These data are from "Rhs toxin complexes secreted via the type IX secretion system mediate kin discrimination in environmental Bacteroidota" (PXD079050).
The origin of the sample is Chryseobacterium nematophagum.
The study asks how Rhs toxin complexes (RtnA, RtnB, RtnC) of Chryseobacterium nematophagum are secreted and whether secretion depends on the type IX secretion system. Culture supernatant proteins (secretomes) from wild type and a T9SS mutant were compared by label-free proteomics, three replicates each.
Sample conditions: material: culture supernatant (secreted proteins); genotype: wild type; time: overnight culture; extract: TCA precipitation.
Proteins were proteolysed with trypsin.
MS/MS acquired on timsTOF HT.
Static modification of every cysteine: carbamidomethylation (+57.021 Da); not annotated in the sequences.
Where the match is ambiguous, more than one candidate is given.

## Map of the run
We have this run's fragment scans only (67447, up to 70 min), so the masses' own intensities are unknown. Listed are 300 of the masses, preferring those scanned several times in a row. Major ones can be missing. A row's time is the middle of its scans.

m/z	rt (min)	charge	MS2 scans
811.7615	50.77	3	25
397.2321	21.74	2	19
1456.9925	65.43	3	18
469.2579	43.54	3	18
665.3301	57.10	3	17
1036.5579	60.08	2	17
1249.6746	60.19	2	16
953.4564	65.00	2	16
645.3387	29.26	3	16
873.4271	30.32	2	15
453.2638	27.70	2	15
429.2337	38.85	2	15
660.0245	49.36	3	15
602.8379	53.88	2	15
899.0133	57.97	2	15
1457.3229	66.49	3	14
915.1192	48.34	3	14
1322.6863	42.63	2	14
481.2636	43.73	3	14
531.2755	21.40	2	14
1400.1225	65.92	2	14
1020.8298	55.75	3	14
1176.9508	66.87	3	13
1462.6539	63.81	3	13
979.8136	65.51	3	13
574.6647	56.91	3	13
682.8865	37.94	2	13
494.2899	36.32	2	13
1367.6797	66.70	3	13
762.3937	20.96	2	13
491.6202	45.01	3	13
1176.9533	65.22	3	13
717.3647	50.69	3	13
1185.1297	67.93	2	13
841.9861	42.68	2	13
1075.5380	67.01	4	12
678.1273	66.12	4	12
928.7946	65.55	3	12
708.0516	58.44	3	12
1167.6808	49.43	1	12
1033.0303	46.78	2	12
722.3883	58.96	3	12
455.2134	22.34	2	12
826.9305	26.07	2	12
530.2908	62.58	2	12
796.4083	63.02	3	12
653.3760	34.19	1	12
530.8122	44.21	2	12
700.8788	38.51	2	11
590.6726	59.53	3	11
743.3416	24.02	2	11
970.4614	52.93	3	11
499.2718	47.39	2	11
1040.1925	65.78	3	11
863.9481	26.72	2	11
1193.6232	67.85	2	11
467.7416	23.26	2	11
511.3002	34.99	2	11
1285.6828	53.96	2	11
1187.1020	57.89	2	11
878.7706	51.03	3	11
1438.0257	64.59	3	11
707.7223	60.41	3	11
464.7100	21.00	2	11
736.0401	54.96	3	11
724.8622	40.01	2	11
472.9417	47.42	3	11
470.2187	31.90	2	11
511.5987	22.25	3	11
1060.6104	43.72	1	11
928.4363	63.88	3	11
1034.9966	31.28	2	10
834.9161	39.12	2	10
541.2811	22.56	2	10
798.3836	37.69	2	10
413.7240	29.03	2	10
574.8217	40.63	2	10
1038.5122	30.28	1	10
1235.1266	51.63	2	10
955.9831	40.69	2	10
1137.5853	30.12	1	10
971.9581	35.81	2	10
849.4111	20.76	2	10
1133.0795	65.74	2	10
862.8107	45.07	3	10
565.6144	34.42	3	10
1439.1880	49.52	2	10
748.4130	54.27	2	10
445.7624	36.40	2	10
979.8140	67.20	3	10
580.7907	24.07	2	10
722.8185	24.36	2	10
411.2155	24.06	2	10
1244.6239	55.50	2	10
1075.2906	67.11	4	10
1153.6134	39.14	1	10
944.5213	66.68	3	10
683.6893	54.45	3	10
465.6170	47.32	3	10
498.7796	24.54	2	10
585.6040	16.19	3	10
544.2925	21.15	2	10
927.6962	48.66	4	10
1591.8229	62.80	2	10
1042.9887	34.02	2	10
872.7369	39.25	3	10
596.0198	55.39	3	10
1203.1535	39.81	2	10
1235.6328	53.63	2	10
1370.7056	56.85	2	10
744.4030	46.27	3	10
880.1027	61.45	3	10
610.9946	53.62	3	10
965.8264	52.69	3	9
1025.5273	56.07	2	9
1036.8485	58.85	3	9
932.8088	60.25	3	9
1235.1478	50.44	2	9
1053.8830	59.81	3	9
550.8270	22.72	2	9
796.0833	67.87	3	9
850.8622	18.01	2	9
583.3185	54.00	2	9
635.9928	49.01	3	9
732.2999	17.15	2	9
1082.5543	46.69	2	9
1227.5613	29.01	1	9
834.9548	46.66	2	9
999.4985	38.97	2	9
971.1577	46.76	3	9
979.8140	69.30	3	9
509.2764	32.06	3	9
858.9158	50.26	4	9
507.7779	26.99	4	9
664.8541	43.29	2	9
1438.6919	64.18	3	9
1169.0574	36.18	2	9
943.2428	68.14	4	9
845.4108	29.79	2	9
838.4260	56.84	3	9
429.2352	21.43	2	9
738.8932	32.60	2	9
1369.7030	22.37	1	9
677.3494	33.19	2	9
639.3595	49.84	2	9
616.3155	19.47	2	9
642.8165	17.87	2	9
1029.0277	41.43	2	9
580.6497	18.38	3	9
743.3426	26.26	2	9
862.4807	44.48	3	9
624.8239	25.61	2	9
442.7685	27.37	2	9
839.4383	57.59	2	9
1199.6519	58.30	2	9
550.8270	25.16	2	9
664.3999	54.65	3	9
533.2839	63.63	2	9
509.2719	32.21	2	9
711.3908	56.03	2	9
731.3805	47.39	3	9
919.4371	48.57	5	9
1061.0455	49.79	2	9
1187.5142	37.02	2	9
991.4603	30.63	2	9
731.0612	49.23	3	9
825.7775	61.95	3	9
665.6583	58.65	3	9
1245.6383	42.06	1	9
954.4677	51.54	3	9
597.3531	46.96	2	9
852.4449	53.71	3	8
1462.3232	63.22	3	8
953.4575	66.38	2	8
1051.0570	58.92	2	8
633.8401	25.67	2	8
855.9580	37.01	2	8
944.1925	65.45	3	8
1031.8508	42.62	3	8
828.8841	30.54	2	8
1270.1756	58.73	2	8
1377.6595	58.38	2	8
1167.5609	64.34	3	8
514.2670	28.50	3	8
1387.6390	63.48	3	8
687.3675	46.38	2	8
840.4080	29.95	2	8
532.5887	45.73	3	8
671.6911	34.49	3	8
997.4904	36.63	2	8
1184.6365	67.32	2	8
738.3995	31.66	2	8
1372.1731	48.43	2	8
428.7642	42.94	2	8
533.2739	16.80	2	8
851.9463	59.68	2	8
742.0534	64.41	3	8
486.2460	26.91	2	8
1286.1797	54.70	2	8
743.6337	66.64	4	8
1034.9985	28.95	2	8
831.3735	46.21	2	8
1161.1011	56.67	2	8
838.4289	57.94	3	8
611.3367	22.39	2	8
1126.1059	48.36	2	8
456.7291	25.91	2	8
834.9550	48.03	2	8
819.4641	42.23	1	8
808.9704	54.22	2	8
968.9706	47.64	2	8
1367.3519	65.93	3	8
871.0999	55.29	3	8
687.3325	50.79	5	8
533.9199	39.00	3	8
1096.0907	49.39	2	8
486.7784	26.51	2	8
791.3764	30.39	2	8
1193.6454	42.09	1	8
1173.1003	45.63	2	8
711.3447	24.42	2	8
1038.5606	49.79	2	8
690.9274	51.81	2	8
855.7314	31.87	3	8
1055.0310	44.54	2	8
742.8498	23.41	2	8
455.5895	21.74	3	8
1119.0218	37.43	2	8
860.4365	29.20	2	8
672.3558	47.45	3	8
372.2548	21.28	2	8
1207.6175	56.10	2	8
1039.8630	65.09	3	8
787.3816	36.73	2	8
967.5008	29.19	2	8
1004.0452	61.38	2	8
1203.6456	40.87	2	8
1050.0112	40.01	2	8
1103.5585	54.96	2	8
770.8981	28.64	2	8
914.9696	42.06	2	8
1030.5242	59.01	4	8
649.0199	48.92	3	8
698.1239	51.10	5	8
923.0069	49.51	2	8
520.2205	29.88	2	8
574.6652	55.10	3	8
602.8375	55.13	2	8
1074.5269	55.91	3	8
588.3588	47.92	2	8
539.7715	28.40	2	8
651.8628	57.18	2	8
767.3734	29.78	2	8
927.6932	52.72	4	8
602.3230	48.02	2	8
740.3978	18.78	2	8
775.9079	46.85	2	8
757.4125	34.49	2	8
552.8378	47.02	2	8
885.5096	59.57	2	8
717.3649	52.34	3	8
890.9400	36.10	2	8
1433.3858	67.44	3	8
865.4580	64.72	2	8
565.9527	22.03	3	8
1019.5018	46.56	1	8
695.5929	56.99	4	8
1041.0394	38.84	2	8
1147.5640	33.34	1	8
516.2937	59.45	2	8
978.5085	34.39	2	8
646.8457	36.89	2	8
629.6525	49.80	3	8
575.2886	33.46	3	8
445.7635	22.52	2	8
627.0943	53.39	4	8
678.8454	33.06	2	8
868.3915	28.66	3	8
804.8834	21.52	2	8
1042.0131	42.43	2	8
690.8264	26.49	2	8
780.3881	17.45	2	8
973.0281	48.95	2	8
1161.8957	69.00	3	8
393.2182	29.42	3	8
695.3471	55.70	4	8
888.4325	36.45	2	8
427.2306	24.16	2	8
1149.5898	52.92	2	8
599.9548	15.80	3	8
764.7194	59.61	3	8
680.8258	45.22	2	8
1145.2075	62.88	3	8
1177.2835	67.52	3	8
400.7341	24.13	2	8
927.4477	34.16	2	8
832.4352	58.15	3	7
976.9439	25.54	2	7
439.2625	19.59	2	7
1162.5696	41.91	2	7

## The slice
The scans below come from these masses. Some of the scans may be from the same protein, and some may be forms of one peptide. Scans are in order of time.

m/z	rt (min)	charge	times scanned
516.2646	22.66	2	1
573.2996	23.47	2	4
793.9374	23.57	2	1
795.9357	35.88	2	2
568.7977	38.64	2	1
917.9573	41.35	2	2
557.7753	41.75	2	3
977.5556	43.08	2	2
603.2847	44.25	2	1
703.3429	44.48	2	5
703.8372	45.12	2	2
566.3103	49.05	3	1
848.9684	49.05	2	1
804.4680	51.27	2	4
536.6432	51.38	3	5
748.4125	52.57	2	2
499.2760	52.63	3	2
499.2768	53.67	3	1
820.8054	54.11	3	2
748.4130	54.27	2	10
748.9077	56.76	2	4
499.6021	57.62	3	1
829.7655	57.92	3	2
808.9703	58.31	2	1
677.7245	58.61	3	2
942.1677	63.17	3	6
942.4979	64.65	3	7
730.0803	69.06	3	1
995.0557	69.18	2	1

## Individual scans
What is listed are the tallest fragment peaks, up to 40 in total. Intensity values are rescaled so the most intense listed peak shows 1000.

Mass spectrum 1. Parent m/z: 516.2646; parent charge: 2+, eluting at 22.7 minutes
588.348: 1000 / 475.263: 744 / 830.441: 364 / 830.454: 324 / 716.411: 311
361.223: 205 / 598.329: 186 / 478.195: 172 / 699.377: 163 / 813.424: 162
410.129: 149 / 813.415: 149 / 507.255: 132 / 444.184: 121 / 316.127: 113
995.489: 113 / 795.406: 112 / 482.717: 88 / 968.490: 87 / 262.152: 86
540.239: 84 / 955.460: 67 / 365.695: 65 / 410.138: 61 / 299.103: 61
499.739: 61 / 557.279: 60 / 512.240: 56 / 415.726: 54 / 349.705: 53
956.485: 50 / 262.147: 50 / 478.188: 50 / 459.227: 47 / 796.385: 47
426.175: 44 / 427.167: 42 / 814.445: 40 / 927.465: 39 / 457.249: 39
Fragment ions:
262.152,y2
361.223,y3
475.263,y4
588.348,y5
716.411,y6
830.454,y7
415.726,y7(2+)
316.127,b3
444.184,b4
457.249,y4-H2O
699.377,y6-NH3
349.705,y6-H2O(2+)
813.424,y7-NH3
927.465,y8-NH3
299.103,b3-NH3
426.175,b4-H2O
540.239,b5-NH3
507.255,precursor-H2O(2+)
Peptide: SNNQINVSR
Probability: 99%
Protein: T9SS C-terminal target domain-containing protein (D1632_17435, A0A3M7L7U5)

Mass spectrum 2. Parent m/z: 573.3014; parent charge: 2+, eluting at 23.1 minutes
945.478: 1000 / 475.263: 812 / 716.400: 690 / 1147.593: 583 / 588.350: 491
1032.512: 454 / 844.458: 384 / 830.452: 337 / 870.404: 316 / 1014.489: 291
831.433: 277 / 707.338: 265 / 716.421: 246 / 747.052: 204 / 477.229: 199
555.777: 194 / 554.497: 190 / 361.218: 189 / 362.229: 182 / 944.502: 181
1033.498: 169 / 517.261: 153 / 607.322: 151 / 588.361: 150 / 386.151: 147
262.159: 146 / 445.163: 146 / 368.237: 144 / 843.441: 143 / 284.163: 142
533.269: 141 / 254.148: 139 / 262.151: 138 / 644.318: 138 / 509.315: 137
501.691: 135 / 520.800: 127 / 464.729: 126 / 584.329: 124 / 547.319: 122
Relative to scan 1, the neutral mass is about 114.07 Da heavier. The peaks in common include scan 1's y2, y3, y4, y5 and y6.
Fragment ions:
262.151,y2
361.218,y3
475.263,y4
588.350,y5
716.400,y6
831.433,y7
945.478,y8
1032.512,y9
464.729,y8-NH3(2+)
1014.489,y9-H2O
Peptide: ISNN[Deamidated]QINVSR
Probability: 50%
Other candidates: ISN[Deamidated]NQINVSR (prob. 45%)
These differ only in where the modification sits.
Protein: T9SS C-terminal target domain-containing protein (D1632_17435, A0A3M7L7U5)

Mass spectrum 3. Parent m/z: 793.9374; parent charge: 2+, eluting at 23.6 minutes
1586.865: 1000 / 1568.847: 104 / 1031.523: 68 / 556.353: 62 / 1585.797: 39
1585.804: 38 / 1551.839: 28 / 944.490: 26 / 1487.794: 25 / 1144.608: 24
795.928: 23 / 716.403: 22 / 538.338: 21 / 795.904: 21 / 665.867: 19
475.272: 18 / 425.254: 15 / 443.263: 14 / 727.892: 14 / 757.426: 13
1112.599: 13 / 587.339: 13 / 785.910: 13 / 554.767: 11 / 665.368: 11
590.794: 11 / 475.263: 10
Fragment ions:
475.263,y4
716.403,y6
944.490,y8
1031.523,y9
1144.608,y10
665.368,y12(2+)
1487.794,y14
443.263,b5
556.353,b6
757.426,b8
1112.599,b11
425.254,b5-H2O
538.338,b6-H2O
1586.865,precursor
Peptide: VGTGKISNNQINVSR
Probability: 99%
Protein: T9SS C-terminal target domain-containing protein (D1632_17435, A0A3M7L7U5)

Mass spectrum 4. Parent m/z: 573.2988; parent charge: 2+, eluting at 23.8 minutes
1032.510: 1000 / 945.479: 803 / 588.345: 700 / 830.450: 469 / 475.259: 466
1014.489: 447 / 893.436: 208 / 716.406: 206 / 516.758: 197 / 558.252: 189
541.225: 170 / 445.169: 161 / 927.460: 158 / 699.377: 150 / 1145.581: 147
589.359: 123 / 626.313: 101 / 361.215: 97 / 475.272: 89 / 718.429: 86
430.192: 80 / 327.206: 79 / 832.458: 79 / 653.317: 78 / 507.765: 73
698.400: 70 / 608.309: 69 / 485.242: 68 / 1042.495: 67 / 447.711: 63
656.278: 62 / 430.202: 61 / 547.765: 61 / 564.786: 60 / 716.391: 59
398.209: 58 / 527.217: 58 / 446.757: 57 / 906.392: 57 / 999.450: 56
Compared with scan 1, this peptide measures about 114.07 Da heavier. The peaks in common include that scan's y3, y4, y5, y6 and y7. Moved by the same mass: scan 1's b3 to 430.192 (b4 here), b4 to 558.252 (b5 here).
Fragment ions:
361.215,y3
475.259,y4
588.345,y5
716.406,y6
830.450,y7
945.479,y8
1032.510,y9
516.758,y9(2+)
430.192,b4
558.252,b5
698.400,y6-H2O
699.377,y6-NH3
927.460,y8-H2O
1014.489,y9-H2O
541.225,b5-NH3
653.317,b6-H2O
564.786,precursor-NH3(2+)
327.206,int INV
445.169,int SN[Deamidated]NQ
Peptide: ISN[Deamidated]NQINVSR
Probability: 99%
Protein: T9SS C-terminal target domain-containing protein (D1632_17435, A0A3M7L7U5)

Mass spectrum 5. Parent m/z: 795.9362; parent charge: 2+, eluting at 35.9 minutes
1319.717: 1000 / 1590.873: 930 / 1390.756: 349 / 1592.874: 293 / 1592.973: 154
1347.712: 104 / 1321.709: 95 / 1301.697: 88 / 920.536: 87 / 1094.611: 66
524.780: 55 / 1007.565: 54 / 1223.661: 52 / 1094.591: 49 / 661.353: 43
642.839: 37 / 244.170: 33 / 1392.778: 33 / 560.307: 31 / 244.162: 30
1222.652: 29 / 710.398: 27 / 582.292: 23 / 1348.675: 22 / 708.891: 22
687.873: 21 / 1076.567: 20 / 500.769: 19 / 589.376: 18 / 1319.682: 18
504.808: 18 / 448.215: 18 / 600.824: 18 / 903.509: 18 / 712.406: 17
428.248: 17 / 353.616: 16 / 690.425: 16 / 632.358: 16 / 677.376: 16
Fragment ions:
244.162,y2
710.398,y5
920.536,y7
1007.565,y8
1094.591,y9
1222.652,y10
1319.717,y11
1390.756,y12
600.824,b11(2+)
1347.712,b12
903.509,y7-NH3
1301.697,y11-H2O
1590.873,precursor
677.376,int PIRYF
Peptide: SLAPQSSPIRYFPK
Probability: 99%
Protein: T9SS C-terminal target domain-containing protein (D1632_17435, A0A3M7L7U5)

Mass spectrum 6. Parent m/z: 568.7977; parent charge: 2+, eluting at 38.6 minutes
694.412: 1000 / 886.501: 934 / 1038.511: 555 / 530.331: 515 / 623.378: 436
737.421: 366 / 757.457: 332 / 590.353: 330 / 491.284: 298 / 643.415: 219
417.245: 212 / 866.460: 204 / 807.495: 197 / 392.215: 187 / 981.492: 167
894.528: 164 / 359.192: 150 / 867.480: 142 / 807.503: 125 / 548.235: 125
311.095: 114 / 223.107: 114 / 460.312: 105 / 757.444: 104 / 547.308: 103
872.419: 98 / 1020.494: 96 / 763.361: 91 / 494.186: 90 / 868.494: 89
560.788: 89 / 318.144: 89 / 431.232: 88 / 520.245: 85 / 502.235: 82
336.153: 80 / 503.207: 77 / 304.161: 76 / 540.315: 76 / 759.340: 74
Fragment ions:
304.161,y2
417.245,y3
530.331,y4
643.415,y5
757.457,y6
886.501,y7
494.186,b4
868.494,y7-H2O
223.107,a2
520.245,int YENI
Peptide: SYENILLER
Probability: 99%
Protein: Enoyl-CoA hydratase (D1632_00905, A0A3M7LGB2)
Probable second peptide in the scan: VGDEFVVSSAK, charge 2, m/z 569.30; its peaks: y4 392.215, y5 491.284, b5 548.235, y6 590.353, y7 737.421, y8 866.460, y9 981.492, y10 1038.511

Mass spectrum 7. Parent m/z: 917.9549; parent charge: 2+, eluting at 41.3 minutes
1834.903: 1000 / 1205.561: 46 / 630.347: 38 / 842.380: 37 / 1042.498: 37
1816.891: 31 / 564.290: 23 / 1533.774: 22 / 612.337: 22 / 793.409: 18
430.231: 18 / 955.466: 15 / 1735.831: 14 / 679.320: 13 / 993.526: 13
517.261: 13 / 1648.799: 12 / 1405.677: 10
Fragment ions:
564.290,y5
679.320,y6
842.380,y7
955.466,y8
1042.498,y9
1205.561,y10
1405.677,y12
1533.774,y13
1648.799,y14
1735.831,y15
430.231,b4
517.261,b5
630.347,b6
793.409,b7
993.526,b9
612.337,b6-H2O
1834.903,precursor
Peptide: VSDKSIYSIYDFGGQR
Probability: 99%
Protein: T9SS C-terminal target domain-containing protein (D1632_17435, A0A3M7L7U5)

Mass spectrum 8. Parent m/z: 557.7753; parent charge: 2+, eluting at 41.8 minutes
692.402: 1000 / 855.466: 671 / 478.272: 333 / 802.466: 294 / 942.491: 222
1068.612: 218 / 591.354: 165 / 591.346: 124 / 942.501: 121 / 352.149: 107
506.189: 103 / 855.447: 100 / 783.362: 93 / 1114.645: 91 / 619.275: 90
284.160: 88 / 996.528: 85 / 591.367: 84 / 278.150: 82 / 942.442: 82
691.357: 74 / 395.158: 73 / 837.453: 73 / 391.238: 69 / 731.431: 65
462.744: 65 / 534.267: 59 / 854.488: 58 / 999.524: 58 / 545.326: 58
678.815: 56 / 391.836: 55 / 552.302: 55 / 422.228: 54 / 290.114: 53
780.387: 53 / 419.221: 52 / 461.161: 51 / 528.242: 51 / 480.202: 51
Fragment ions:
278.150,y2
391.238,y3
478.272,y4
591.354,y5
692.402,y6
855.466,y7
942.501,y8
999.524,y9
837.453,y7-H2O
462.744,y8-H2O(2+)
506.189,b5-H2O
619.275,b6-H2O
352.149,int SYT
Peptide: N[Deamidated]GSYTLSIMK
Probability: 98%
Protein: T9SS C-terminal target domain-containing protein (D1632_17435, A0A3M7L7U5)

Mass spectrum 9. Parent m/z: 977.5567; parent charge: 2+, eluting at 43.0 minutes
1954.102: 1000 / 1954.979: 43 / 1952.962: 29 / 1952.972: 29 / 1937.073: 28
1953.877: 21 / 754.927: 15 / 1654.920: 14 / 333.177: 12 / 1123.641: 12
Fragment ions:
333.177,y3
1654.920,y15
1123.641,b10
754.927,b14(2+)
1954.102,precursor
Peptide: ISVITINRPESLNALN[Deamidated]AK
Probability: 50%
Protein: Enoyl-CoA hydratase (D1632_00905, A0A3M7LGB2), if the peptide is right

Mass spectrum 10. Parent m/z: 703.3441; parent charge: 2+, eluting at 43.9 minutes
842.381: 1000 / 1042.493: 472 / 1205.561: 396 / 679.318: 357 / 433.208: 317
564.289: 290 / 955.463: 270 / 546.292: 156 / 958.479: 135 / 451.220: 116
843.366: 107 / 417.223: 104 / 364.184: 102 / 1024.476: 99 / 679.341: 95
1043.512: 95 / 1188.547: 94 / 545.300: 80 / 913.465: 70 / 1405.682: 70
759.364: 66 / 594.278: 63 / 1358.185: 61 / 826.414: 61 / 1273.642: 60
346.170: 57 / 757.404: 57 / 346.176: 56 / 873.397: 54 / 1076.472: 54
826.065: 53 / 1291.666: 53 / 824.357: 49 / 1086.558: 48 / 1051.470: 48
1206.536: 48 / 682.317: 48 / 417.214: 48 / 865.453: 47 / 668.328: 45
Relative to scan 7, this peptide measures about 429.22 Da lighter. The peaks in common include scan 7's y5, y6, y8, y9 and y10. Moved by the same mass: scan 7's b7 to 364.184 (b3 here).
Fragment ions:
417.223,y4
564.289,y5
679.318,y6
955.463,y8
1042.493,y9
1205.561,y10
364.184,b3
451.220,b4
842.381,b7
824.357,y7-H2O
1024.476,y9-H2O
1188.547,y10-NH3
594.278,y10-H2O(2+)
346.176,b3-H2O
433.208,b4-H2O
546.292,b5-H2O
1405.682,precursor
Peptide: SIYSIYDFGGQR
Probability: 99%
Protein: T9SS C-terminal target domain-containing protein (D1632_17435, A0A3M7L7U5)

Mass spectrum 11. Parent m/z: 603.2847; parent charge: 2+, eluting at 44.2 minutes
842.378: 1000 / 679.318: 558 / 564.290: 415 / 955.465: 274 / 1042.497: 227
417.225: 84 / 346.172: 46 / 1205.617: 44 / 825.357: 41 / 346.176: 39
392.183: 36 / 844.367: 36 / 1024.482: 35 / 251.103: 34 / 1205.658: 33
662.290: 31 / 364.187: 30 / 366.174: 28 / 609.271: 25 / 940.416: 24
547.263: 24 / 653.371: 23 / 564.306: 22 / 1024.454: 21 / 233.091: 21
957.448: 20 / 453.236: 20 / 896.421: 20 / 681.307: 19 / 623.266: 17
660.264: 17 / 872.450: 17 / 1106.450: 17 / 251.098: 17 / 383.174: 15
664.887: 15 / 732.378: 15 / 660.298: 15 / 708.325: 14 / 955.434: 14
Compared with scan 10, the neutral mass is about 200.12 Da lighter. The peaks in common include scan 10's y4, y5, y6, y8 and y9. Shifted by that mass: scan 10's b4 to 251.103 (b2 here).
Fragment ions:
417.225,y4
564.290,y5
679.318,y6
842.378,y7
955.465,y8
1042.497,y9
251.103,b2
364.187,b3
547.263,y5-NH3
662.290,y6-NH3
825.357,y7-NH3
1024.482,y9-H2O
233.091,b2-H2O
346.176,b3-H2O
392.183,int IYD
Peptide: YSIYDFGGQR
Probability: 99%
Protein: T9SS C-terminal target domain-containing protein (D1632_17435, A0A3M7L7U5)

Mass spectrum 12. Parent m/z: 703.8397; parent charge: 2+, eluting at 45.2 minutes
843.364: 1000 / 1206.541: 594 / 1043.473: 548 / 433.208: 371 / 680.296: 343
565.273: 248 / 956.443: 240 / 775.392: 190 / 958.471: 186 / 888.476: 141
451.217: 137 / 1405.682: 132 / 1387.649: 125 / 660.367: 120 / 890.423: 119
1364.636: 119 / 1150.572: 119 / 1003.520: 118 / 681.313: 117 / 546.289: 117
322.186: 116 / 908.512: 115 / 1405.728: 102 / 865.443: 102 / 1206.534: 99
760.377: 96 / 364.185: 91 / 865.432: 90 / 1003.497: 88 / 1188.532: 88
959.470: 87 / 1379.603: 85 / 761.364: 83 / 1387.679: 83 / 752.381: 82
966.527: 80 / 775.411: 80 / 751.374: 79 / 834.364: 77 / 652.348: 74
Compared with scan 10, this peptide measures about 0.99 Da heavier. The peaks in common include scan 10's b3 and b4. Moved by the same mass: that scan's y5 to 565.273, y6 to 680.296, y8 to 956.443, y9 to 1043.473, y10 to 1206.541.
Fragment ions:
565.273,y5
680.296,y6
843.364,y7
956.443,y8
1043.473,y9
1206.541,y10
364.185,b3
451.217,b4
1188.532,y10-H2O
433.208,b4-H2O
546.289,b5-H2O
Peptide: SIYSIYDFGGQ[Deamidated]R
Probability: 95%
Protein: T9SS C-terminal target domain-containing protein (D1632_17435, A0A3M7L7U5)

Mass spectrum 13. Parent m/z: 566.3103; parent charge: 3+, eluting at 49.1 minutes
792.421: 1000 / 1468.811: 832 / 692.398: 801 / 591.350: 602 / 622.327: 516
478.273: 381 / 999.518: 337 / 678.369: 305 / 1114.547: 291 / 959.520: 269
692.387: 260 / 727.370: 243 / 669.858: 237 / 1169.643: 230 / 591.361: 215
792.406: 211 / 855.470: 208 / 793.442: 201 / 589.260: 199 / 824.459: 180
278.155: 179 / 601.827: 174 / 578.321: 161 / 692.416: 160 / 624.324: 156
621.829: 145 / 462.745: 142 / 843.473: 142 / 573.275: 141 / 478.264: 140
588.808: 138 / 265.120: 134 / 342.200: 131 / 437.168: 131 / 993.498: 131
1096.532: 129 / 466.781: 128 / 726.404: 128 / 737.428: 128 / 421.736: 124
Compared with scan 8, this peptide measures about 582.37 Da heavier. Shared peaks include scan 8's y2, y4, y5, y6, y7 and y9.
Fragment ions:
278.155,y2
478.273,y4
591.350,y5
692.398,y6
855.470,y7
999.518,y9
1114.547,y10
621.829,y11(2+)
678.369,y12(2+)
1468.811,y13
792.421,y14(2+)
342.200,b3
421.736,b8(2+)
462.745,y8-H2O(2+)
1096.532,y10-H2O
669.858,y12-NH3(2+)
726.404,y13-NH3(2+)
737.428,b7-H2O
824.459,b8-H2O
601.827,b11-NH3(2+)
265.120,int YT
Peptide: IDLLKN[Deamidated]GSYTLSIMK
Probability: 99%
Protein: T9SS C-terminal target domain-containing protein (D1632_17435, A0A3M7L7U5)

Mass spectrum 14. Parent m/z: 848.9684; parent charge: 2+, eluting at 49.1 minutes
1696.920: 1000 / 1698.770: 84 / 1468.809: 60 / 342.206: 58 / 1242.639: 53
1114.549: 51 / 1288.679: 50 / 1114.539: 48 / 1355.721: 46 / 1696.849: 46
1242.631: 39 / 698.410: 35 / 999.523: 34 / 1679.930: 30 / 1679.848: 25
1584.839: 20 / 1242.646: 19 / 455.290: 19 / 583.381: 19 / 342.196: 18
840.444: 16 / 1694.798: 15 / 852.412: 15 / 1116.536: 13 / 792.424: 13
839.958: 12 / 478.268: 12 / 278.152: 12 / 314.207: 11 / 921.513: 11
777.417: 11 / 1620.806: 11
Same neutral mass as scan 13, at another charge and at about the same time. The peaks in common include that scan's b3, y2, y4, y9, y10, y13 and y14(2+).
Fragment ions:
278.152,y2
478.268,y4
999.523,y9
1114.549,y10
1242.639,y11
1355.721,y12
1468.809,y13
792.424,y14(2+)
342.206,b3
455.290,b4
583.381,b5
698.410,b6
1288.679,b12-H2O
314.207,a3
839.958,precursor-H2O(2+)
840.444,precursor-NH3(2+)
1696.920,precursor
Peptide: IDLLKN[Deamidated]GSYTLSIMK
Probability: 99%
Protein: T9SS C-terminal target domain-containing protein (D1632_17435, A0A3M7L7U5)

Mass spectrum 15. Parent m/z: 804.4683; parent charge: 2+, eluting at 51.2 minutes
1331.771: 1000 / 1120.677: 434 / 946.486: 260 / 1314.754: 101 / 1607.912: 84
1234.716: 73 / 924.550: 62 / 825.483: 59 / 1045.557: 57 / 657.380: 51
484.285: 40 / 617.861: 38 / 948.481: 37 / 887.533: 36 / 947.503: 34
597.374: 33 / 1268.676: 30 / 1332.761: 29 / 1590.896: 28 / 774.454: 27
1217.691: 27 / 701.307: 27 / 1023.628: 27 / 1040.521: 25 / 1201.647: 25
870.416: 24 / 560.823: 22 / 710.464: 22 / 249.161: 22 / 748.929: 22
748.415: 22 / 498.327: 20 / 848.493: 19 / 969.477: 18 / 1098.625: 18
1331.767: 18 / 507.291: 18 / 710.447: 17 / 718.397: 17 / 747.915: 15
Fragment ions:
484.285,y4
597.374,y5
710.464,y6
825.483,y7
924.550,y8
1023.628,y9
1120.677,y10
1234.716,y11
617.861,y11(2+)
1331.767,y12
747.915,y13(2+)
1217.691,y11-NH3
1314.754,y12-NH3
657.380,y12-H2O(2+)
249.161,a2
1607.912,precursor
507.291,int PNPVV
748.415,y13(2+)+i
Peptide: LYPNPVVDILHISK
Probability: 99%
Protein: T9SS C-terminal target domain-containing protein (D1632_17435, A0A3M7L7U5)

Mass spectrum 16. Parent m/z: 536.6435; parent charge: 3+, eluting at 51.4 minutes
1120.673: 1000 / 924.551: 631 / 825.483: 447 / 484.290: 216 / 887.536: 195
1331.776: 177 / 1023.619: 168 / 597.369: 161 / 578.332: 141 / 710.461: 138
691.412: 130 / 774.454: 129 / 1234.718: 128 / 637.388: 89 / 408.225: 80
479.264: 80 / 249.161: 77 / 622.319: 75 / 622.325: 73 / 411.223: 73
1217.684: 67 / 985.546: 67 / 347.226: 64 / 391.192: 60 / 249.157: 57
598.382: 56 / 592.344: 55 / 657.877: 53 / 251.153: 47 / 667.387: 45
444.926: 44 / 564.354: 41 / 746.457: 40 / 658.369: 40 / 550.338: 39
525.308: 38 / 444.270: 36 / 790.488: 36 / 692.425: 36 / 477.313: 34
The same neutral mass as scan 15, in a different charge state and at about the same time. Recurring here: that scan's y5, y6, y7, y8, y9, y10, y11 and y12.
Fragment ions:
347.226,y3
484.290,y4
597.369,y5
710.461,y6
825.483,y7
924.551,y8
1023.619,y9
1120.673,y10
1234.718,y11
1331.776,y12
1217.684,y11-NH3
657.877,y12-NH3(2+)
249.161,a2
251.153,int LH
408.225,int PNPV
411.223,int PVVD
479.264,int DILH
622.319,int PNPVVD
637.388,int PVVDIL
Peptide: LYPNPVVDILHISK
Probability: 99%
Protein: T9SS C-terminal target domain-containing protein (D1632_17435, A0A3M7L7U5)

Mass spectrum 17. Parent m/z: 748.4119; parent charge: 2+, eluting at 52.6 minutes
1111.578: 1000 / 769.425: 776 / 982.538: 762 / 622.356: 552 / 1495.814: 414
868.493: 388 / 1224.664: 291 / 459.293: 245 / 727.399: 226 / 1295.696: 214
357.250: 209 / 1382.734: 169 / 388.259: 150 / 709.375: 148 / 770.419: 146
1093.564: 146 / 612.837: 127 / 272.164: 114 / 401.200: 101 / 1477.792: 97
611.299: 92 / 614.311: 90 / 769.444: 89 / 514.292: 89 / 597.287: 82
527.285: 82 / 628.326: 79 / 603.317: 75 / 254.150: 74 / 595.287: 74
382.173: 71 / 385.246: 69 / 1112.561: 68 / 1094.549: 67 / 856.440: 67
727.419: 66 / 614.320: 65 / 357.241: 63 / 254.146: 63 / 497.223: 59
Fragment ions:
388.259,y3
459.293,y4
622.356,y5
769.425,y6
868.493,y7
982.538,y8
1111.578,y9
1224.664,y10
612.837,y10(2+)
1295.696,y11
1382.734,y12
272.164,b3
385.246,b4
514.292,b5
628.326,b6
727.399,b7
1093.564,y9-H2O
1094.549,y9-NH3
254.150,b3-H2O
611.299,b6-NH3
357.250,a4
1495.814,precursor
382.173,int FYA
401.200,int SAIE
Peptide: ISAIENVFYAIQK
Probability: 99%
Protein: T9SS C-terminal target domain-containing protein (D1632_17435, A0A3M7L7U5)

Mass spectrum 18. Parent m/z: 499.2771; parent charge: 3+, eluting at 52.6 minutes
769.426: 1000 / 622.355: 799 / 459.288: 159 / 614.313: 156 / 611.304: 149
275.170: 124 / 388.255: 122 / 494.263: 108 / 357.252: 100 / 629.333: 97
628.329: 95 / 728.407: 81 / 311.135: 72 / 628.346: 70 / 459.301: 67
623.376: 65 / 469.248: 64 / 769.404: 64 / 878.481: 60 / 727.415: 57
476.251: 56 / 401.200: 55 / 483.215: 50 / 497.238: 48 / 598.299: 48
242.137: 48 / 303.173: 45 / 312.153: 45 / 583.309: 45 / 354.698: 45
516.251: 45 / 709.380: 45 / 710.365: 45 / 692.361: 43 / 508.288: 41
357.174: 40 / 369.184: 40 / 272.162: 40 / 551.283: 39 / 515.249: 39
The same neutral mass as scan 17, in a different charge state and at about the same time. Shared peaks include scan 17's b3, b6, y3, y4, y5 and y6.
Fragment ions:
275.170,y2
388.255,y3
459.288,y4
622.355,y5
769.426,y6
272.162,b3
628.329,b6
303.173,y5-NH3(2+)
611.304,b6-NH3
709.380,b7-H2O
710.365,b7-NH3
357.174,int IEN
401.200,int SAIE
476.251,int YAIQ
Peptide: ISAIENVFYAIQK
Probability: 98%
Protein: T9SS C-terminal target domain-containing protein (D1632_17435, A0A3M7L7U5)

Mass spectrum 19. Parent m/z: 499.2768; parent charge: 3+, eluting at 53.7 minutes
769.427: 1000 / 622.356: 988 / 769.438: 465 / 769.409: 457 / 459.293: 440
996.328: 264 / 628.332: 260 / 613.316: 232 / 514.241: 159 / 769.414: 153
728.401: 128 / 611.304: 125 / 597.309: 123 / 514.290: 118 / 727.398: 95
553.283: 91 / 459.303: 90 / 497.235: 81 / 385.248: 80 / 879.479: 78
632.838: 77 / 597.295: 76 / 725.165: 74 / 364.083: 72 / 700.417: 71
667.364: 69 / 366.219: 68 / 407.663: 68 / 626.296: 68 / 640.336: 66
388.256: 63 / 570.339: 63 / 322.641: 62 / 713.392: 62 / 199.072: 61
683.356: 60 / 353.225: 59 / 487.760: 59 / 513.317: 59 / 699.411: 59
Same neutral mass as scan 17, in a different charge state. The peaks in common include scan 17's b4, b5, b6, b7, y3, y4, y5 and y6.
Fragment ions:
388.256,y3
459.293,y4
622.356,y5
769.427,y6
385.248,b4
514.290,b5
628.332,b6
727.398,b7
683.356,y12-NH3(2+)
611.304,b6-NH3
Peptide: ISAIENVFYAIQK
Probability: 99%
Protein: T9SS C-terminal target domain-containing protein (D1632_17435, A0A3M7L7U5)

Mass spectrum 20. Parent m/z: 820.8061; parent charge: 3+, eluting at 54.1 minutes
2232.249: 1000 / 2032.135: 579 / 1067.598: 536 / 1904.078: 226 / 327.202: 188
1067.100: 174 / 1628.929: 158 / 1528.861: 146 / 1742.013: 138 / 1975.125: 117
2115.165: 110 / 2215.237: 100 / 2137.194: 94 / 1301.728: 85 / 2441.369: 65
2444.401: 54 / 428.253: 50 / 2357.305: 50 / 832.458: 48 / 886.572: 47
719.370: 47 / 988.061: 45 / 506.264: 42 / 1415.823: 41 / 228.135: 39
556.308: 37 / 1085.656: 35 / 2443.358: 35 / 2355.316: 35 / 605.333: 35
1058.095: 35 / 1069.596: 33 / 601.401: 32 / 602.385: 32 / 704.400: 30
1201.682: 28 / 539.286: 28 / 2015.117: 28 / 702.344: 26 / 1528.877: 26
Fragment ions: no ion series assigned
Peptide: no confident match
Some peaks fit a peptide that may have been co-isolated: NLVTGAYLVNITDEAGKVVLNKK, charge 3, m/z 820.47; its peaks: b2 228.135, b3 327.202, b4 428.253, b6 556.308, y5 601.401, b7 719.370, b8 832.458, y14 1528.877, y17 1904.078, y18 1975.125, y19 2032.135, y21 2232.249

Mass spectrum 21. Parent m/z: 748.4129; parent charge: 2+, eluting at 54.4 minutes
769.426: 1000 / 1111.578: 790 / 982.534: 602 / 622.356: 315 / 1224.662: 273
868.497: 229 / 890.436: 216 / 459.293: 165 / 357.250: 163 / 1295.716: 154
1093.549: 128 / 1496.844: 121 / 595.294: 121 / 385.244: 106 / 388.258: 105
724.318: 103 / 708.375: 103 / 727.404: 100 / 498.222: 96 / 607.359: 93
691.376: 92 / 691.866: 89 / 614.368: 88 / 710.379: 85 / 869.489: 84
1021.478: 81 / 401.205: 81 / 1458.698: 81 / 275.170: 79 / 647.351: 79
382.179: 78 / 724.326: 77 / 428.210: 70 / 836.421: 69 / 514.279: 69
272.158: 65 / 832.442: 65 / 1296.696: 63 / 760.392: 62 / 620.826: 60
Same neutral mass as scan 18, at another charge, but 2 min later. Shared peaks include scan 18's b3, y2, y3, y4, y5 and y6.
Fragment ions:
275.170,y2
388.258,y3
459.293,y4
622.356,y5
769.426,y6
868.497,y7
982.534,y8
1111.578,y9
1224.662,y10
1295.716,y11
691.866,y12(2+)
272.158,b3
385.244,b4
514.279,b5
727.404,b7
1093.549,y9-H2O
710.379,b7-NH3
357.250,a4
382.179,int FYA
401.205,int SAIE
428.210,int AIEN
Peptide: ISAIENVFYAIQK
Probability: 99%
Protein: T9SS C-terminal target domain-containing protein (D1632_17435, A0A3M7L7U5)

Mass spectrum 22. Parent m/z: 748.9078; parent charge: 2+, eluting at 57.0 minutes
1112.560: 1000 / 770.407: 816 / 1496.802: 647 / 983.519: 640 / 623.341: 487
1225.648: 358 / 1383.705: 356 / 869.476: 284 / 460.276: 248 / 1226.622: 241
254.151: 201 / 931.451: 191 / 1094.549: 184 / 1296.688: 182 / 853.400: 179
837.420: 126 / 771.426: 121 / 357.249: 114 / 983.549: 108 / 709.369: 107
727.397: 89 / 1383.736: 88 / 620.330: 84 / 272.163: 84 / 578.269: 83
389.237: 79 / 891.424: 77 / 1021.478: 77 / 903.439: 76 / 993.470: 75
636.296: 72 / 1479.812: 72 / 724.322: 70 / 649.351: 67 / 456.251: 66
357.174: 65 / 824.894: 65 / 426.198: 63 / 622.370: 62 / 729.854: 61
Against scan 21, this peptide measures about 0.99 Da heavier. Recurring here: scan 21's b3 and b7. Moved by the same mass: scan 21's y3 to 389.237, y4 to 460.276, y5 to 623.341, y6 to 770.407, y7 to 869.476.
Fragment ions:
389.237,y3
460.276,y4
623.341,y5
770.407,y6
869.476,y7
983.519,y8
1112.560,y9
1225.648,y10
1296.688,y11
1383.705,y12
272.163,b3
727.397,b7
1094.549,y9-H2O
254.151,b3-H2O
1496.802,precursor
357.174,int IEN
Peptide: ISAIENVFYAIQ[Deamidated]K
Probability: 98%
Protein: T9SS C-terminal target domain-containing protein (D1632_17435, A0A3M7L7U5)

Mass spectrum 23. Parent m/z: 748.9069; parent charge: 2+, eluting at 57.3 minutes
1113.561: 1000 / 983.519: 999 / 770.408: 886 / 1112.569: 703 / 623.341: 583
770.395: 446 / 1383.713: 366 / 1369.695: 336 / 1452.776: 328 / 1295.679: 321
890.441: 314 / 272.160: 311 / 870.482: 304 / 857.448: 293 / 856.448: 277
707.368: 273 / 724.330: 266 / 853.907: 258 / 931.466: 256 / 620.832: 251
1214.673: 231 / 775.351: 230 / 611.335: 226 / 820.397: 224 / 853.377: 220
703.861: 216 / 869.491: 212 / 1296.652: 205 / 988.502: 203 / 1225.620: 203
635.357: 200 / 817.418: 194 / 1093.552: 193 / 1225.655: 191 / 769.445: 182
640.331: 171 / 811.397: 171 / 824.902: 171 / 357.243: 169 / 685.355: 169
The same precursor as scan 22 and at about the same time. Shared peaks include scan 22's b3, y5, y6, y7, y8, y9, y10 and y12.
Fragment ions:
623.341,y5
770.408,y6
869.491,y7
983.519,y8
1112.569,y9
1225.655,y10
1383.713,y12
272.160,b3
640.331,y11-NH3(2+)
856.448,b8-H2O
857.448,b8-NH3
Peptide: ISAIENVFYAIQ[Deamidated]K
Probability: 95%
Protein: T9SS C-terminal target domain-containing protein (D1632_17435, A0A3M7L7U5)

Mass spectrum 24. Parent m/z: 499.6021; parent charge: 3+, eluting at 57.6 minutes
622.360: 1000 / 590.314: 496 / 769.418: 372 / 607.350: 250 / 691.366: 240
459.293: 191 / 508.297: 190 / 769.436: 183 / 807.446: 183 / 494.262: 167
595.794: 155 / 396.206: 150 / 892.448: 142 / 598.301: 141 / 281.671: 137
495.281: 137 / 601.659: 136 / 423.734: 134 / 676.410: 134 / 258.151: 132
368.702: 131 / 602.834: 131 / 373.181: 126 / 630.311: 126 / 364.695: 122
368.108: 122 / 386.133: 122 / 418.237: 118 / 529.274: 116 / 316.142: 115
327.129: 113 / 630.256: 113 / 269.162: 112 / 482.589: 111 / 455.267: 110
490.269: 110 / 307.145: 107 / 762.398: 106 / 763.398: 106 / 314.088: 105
Compared with scan 21, the neutral mass is about 0.97 Da heavier. The peaks in common include scan 21's y4, y5 and y6.
Fragment ions:
459.293,y4
622.360,y5
769.418,y6
Peptide: ISAIEN[Deamidated]VFYAIQK
Probability: 55%
Protein: T9SS C-terminal target domain-containing protein (D1632_17435, A0A3M7L7U5), if the peptide is right

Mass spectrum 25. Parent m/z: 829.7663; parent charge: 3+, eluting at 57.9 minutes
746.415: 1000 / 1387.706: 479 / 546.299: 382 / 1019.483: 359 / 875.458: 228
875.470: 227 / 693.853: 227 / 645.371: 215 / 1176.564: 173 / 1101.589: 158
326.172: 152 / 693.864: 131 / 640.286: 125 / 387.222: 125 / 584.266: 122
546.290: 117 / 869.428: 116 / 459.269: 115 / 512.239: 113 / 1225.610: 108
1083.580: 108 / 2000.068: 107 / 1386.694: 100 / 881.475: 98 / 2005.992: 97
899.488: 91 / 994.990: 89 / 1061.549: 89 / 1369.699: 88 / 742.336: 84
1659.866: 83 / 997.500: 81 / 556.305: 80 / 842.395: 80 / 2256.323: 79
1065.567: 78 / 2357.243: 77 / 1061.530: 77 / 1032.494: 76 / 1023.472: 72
Fragment ions:
459.269,y4
546.299,y5
645.371,y6
746.415,y7
875.458,y8
1061.530,y9
1176.564,y10
1386.694,y12
693.853,y12(2+)
387.222,b4
899.488,b9
1101.589,b11
1369.699,y12-NH3
881.475,b9-H2O
1083.580,b11-H2O
326.172,int PLD
742.336,int PLDWET
Peptide: LSSVLN[Deamidated]GNLTTPLDWETVSNVAR
Probability: 75%
Other candidates: LSSVLNGN[Deamidated]LTTPLDWETVSNVAR (prob. 15%)
These differ only in where the modification sits.
Protein: T9SS C-terminal target domain-containing protein (D1632_17435, A0A3M7L7U5)

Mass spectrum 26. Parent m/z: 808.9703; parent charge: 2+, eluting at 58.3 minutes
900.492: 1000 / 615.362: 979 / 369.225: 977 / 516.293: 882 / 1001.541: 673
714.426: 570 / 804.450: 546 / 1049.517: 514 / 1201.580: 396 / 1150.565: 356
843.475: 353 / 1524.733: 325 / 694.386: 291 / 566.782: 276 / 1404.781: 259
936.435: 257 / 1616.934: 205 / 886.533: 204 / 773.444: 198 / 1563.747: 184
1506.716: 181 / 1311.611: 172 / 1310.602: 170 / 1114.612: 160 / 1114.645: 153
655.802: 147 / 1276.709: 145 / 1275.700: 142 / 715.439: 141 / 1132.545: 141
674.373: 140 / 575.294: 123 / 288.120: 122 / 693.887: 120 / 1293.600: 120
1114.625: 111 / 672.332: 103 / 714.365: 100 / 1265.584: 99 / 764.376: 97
Fragment ions:
575.294,y5
674.373,y6
773.444,y7
886.533,y8
1276.709,y12
1404.781,y13
693.887,y13-H2O(2+)
694.386,y13-NH3(2+)
1616.934,precursor
Peptide: LVQGGYIIVVEEIGK
Probability: 90%
Protein: T9SS C-terminal target domain-containing protein (D1632_17435, A0A3M7L7U5)

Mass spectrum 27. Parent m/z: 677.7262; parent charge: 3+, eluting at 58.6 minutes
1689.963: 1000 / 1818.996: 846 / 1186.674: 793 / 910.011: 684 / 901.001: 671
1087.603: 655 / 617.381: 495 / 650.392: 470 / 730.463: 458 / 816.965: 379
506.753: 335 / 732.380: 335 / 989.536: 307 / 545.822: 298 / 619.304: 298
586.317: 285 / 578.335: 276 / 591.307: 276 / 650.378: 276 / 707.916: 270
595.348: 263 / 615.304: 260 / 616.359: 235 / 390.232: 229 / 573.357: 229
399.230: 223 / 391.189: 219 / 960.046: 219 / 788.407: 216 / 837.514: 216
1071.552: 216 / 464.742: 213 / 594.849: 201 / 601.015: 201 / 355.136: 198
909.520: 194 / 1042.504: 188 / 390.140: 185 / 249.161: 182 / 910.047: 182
Fragment ions:
617.381,y6
730.463,y7
1087.603,y10
1186.674,y11
650.392,y12(2+)
816.965,y15(2+)
1689.963,y16
1818.996,y17
910.011,y17(2+)
399.230,b4
619.304,b6
732.380,b7
901.001,y17-H2O(2+)
Peptide: LVQ[Deamidated]GGYIIVVEEIGKGISR
Probability: 60%
Other candidates: LVQGGYIIVVEEIGKGISR via the M+1 peak (prob. 35%)
The 1 Da shift has two readings: isotope or deamidation.
Protein: T9SS C-terminal target domain-containing protein (D1632_17435, A0A3M7L7U5)

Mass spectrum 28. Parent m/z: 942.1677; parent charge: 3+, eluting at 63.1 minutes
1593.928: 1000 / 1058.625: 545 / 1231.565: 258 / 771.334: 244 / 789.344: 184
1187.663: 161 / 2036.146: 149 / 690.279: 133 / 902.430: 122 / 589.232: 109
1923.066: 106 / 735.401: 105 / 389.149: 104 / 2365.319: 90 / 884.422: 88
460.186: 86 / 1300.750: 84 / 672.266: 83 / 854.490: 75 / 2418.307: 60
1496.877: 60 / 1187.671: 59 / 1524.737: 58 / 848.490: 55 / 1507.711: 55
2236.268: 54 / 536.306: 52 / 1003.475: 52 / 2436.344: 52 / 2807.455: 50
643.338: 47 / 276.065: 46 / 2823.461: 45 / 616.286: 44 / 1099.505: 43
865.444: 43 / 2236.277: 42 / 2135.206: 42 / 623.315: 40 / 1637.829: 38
Fragment ions:
735.401,y6
848.490,y7
1058.625,y9
1187.663,y10
1300.750,y11
1496.877,y13
1593.928,y14
854.490,y15(2+)
1923.066,y17
2036.146,y18
2135.206,y19
2236.268,y20
2365.319,y21
2436.344,y22
276.065,b2
389.149,b3
460.186,b4
589.232,b5
690.279,b6
789.344,b7
902.430,b8
1003.475,b9
1231.565,b11
1524.737,b14
1637.829,b15
2418.307,y22-H2O
672.266,b6-H2O
771.334,b7-H2O
884.422,b8-H2O
1099.505,b10-H2O
1507.711,b14-NH3
536.306,int PPVIE
Peptide: DCLAETVITNNPPVIEPLINYTIPK
Probability: 99%
Protein: T9SS C-terminal target domain-containing protein (D1632_17435, A0A3M7L7U5)

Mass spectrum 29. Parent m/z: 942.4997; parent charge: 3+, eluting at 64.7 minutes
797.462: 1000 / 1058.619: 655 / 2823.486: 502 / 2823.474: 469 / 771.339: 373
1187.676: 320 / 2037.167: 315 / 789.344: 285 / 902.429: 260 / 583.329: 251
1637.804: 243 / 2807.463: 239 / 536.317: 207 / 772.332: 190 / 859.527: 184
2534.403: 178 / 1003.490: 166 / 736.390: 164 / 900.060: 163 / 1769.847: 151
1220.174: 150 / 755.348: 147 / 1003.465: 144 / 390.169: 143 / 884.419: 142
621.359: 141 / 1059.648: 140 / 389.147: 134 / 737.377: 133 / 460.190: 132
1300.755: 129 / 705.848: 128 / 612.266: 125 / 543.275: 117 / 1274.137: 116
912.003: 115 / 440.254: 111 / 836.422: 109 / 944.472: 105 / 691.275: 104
Fragment ions:
621.359,y5
1058.619,y9
1187.676,y10
1300.755,y11
797.462,y14(2+)
389.147,b3
460.190,b4
789.344,b7
902.429,b8
1003.465,b9
1637.804,b15
771.339,b7-H2O
884.419,b8-H2O
Peptide: DCLAETVITNNPPVIEPLINYTIPK via the M+1 peak
Probability: 40%
Other candidates: DCLAETVITNN[Deamidated]PPVIEPLINYTIPK (prob. 30%); DCLAETVITN[Deamidated]NPPVIEPLINYTIPK (prob. 15%)
Protein: T9SS C-terminal target domain-containing protein (D1632_17435, A0A3M7L7U5)

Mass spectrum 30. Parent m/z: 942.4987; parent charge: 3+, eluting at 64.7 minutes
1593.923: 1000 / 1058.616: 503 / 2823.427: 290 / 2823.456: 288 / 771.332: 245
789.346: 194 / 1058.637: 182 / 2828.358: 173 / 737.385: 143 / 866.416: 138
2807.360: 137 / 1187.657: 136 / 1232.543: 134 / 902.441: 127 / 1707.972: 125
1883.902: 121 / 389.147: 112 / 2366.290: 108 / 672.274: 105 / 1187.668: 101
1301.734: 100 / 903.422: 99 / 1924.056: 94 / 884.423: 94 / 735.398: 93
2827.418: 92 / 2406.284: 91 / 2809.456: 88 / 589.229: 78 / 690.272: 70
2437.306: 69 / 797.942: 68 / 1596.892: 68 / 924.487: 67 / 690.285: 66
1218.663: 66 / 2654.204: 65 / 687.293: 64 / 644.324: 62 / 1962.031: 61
Relative to scan 28, the neutral mass is about 0.99 Da heavier. Recurring here: scan 28's b5, b6, b7, b8, y6, y9, y10 and y14. Moved by the same mass: scan 28's b11 to 1232.543, y17 to 1924.056, y21 to 2366.290, y22 to 2437.306.
Fragment ions:
735.398,y6
1058.616,y9
1187.668,y10
1593.923,y14
1924.056,y17
2366.290,y21
2437.306,y22
389.147,b3
589.229,b5
690.272,b6
789.346,b7
902.441,b8
1232.543,b11
672.274,b6-H2O
771.332,b7-H2O
884.423,b8-H2O
Peptide: DCLAETVITNN[Deamidated]PPVIEPLINYTIPK
Probability: 50%
Other candidates: DCLAETVITN[Deamidated]NPPVIEPLINYTIPK (prob. 30%)
These differ only in where the modification sits.
Protein: T9SS C-terminal target domain-containing protein (D1632_17435, A0A3M7L7U5)

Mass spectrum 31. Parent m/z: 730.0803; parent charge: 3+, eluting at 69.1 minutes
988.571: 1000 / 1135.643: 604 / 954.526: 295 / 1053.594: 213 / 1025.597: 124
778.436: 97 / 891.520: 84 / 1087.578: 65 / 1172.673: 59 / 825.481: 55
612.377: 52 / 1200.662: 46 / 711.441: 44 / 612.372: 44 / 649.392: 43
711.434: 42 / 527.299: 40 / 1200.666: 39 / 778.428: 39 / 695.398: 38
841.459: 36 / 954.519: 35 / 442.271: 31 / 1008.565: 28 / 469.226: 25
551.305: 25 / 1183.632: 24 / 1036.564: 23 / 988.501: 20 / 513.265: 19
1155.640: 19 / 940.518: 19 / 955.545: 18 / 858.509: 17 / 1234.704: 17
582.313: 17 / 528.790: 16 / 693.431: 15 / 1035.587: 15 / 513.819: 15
Fragment ions:
649.392,y5
778.436,y6
891.520,y7
988.571,y8
1135.643,y9
1234.704,y10
442.271,b4
612.372,b6
711.441,b7
825.481,b8
954.526,b9
1053.594,b10
527.299,b10(2+)
1200.662,b11
693.431,b7-H2O
1035.587,b10-H2O
1036.564,b10-NH3
1183.632,b11-NH3
1025.597,a10
1172.673,a11
469.226,int PIEE
582.313,int PIEEL
695.398,int PIEELL
Peptide: AKEIGLVNEVFPIEELLFK
Probability: 99%
Protein: Enoyl-CoA hydratase (D1632_00905, A0A3M7LGB2)

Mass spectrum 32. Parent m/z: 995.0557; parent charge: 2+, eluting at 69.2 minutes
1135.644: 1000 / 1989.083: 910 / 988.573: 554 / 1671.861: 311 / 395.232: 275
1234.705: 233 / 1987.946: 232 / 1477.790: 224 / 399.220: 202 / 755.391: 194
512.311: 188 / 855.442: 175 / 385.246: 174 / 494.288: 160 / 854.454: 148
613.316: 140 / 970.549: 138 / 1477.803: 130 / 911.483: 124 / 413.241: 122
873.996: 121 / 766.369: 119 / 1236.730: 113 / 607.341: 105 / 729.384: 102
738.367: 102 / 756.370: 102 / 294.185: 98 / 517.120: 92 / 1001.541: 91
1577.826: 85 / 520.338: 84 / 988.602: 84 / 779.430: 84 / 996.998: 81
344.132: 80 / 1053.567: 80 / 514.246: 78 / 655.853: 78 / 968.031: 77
Against scan 31, this peptide measures about 199.12 Da lighter. The peaks in common include that scan's y8, y9 and y10. Moved by the same mass: scan 31's b6 to 413.241 (b4 here), b7 to 512.311 (b5 here), b9 to 755.391 (b7 here), b10 to 854.454 (b8 here), b11 to 1001.541 (b9 here).
Fragment ions:
294.185,y2
988.573,y8
1135.644,y9
1234.705,y10
1477.790,y12
873.996,y15(2+)
413.241,b4
512.311,b5
755.391,b7
854.454,b8
1001.541,b9
970.549,y8-H2O
395.232,b4-H2O
494.288,b5-H2O
738.367,b7-NH3
385.246,a4
Peptide: EIGLVNEVFPIEELLFK
Probability: 90%
Protein: Enoyl-CoA hydratase (D1632_00905, A0A3M7LGB2)

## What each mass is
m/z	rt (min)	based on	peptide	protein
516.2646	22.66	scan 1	SNNQINVSR	T9SS C-terminal target domain-containing protein (A0A3M7L7U5)
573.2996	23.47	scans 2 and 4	ISN[Deamidated]NQINVSR	T9SS C-terminal target domain-containing protein (A0A3M7L7U5)
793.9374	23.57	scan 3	VGTGKISNNQINVSR	T9SS C-terminal target domain-containing protein (A0A3M7L7U5)
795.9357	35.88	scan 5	SLAPQSSPIRYFPK	T9SS C-terminal target domain-containing protein (A0A3M7L7U5)
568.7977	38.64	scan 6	SYENILLER	Enoyl-CoA hydratase (A0A3M7LGB2)
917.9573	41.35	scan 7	VSDKSIYSIYDFGGQR	T9SS C-terminal target domain-containing protein (A0A3M7L7U5)
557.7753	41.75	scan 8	N[Deamidated]GSYTLSIMK	T9SS C-terminal target domain-containing protein (A0A3M7L7U5)
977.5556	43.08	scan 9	ISVITINRPESLNALN[Deamidated]AK (uncertain)	Enoyl-CoA hydratase (A0A3M7LGB2), if the peptide is right
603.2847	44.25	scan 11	YSIYDFGGQR	T9SS C-terminal target domain-containing protein (A0A3M7L7U5)
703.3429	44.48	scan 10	SIYSIYDFGGQR	T9SS C-terminal target domain-containing protein (A0A3M7L7U5)
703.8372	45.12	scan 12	SIYSIYDFGGQ[Deamidated]R	T9SS C-terminal target domain-containing protein (A0A3M7L7U5)
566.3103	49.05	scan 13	IDLLKN[Deamidated]GSYTLSIMK	T9SS C-terminal target domain-containing protein (A0A3M7L7U5)
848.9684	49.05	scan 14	IDLLKN[Deamidated]GSYTLSIMK	T9SS C-terminal target domain-containing protein (A0A3M7L7U5)
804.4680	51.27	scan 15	LYPNPVVDILHISK	T9SS C-terminal target domain-containing protein (A0A3M7L7U5)
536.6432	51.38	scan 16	LYPNPVVDILHISK	T9SS C-terminal target domain-containing protein (A0A3M7L7U5)
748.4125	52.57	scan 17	ISAIENVFYAIQK	T9SS C-terminal target domain-containing protein (A0A3M7L7U5)
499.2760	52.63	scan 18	ISAIENVFYAIQK	T9SS C-terminal target domain-containing protein (A0A3M7L7U5)
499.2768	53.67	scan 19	ISAIENVFYAIQK	T9SS C-terminal target domain-containing protein (A0A3M7L7U5)
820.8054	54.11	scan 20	not assigned	-
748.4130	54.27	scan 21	ISAIENVFYAIQK	T9SS C-terminal target domain-containing protein (A0A3M7L7U5)
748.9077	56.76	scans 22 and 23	ISAIENVFYAIQ[Deamidated]K	T9SS C-terminal target domain-containing protein (A0A3M7L7U5)
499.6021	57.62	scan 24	ISAIEN[Deamidated]VFYAIQK (uncertain)	T9SS C-terminal target domain-containing protein (A0A3M7L7U5), if the peptide is right
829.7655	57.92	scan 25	LSSVLN[Deamidated]GNLTTPLDWETVSNVAR (site uncertain)	T9SS C-terminal target domain-containing protein (A0A3M7L7U5)
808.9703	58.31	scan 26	LVQGGYIIVVEEIGK	T9SS C-terminal target domain-containing protein (A0A3M7L7U5)
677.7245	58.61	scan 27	LVQ[Deamidated]GGYIIVVEEIGKGISR (uncertain)	T9SS C-terminal target domain-containing protein (A0A3M7L7U5)
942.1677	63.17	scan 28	DCLAETVITNNPPVIEPLINYTIPK	T9SS C-terminal target domain-containing protein (A0A3M7L7U5)
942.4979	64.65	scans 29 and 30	DCLAETVITNN[Deamidated]PPVIEPLINYTIPK (site uncertain)	T9SS C-terminal target domain-containing protein (A0A3M7L7U5)
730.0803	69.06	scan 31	AKEIGLVNEVFPIEELLFK	Enoyl-CoA hydratase (A0A3M7LGB2)
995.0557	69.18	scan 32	EIGLVNEVFPIEELLFK	Enoyl-CoA hydratase (A0A3M7LGB2)

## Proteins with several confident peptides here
- Scans 1, 2, 3, 4, 5, 7, 8, 10, 11, 12, 13, 14, 15, 16, 17, 18, 19, 21, 22, 23, 25, 26, 27, 28, 29 and 30: 15 peptides of T9SS C-terminal target domain-containing protein (D1632_17435, A0A3M7L7U5). These scans cover residues 405-429, 476-512, 621-633, 771-785 and 896-959 of its 965 residues. Scan 24 may belong here too.
- Scans 6, 31 and 32: 3 peptides of Enoyl-CoA hydratase (D1632_00905, A0A3M7LGB2). These scans cover residues 2-10 and 174-192 of its 255 residues. Scan 9 may belong here too.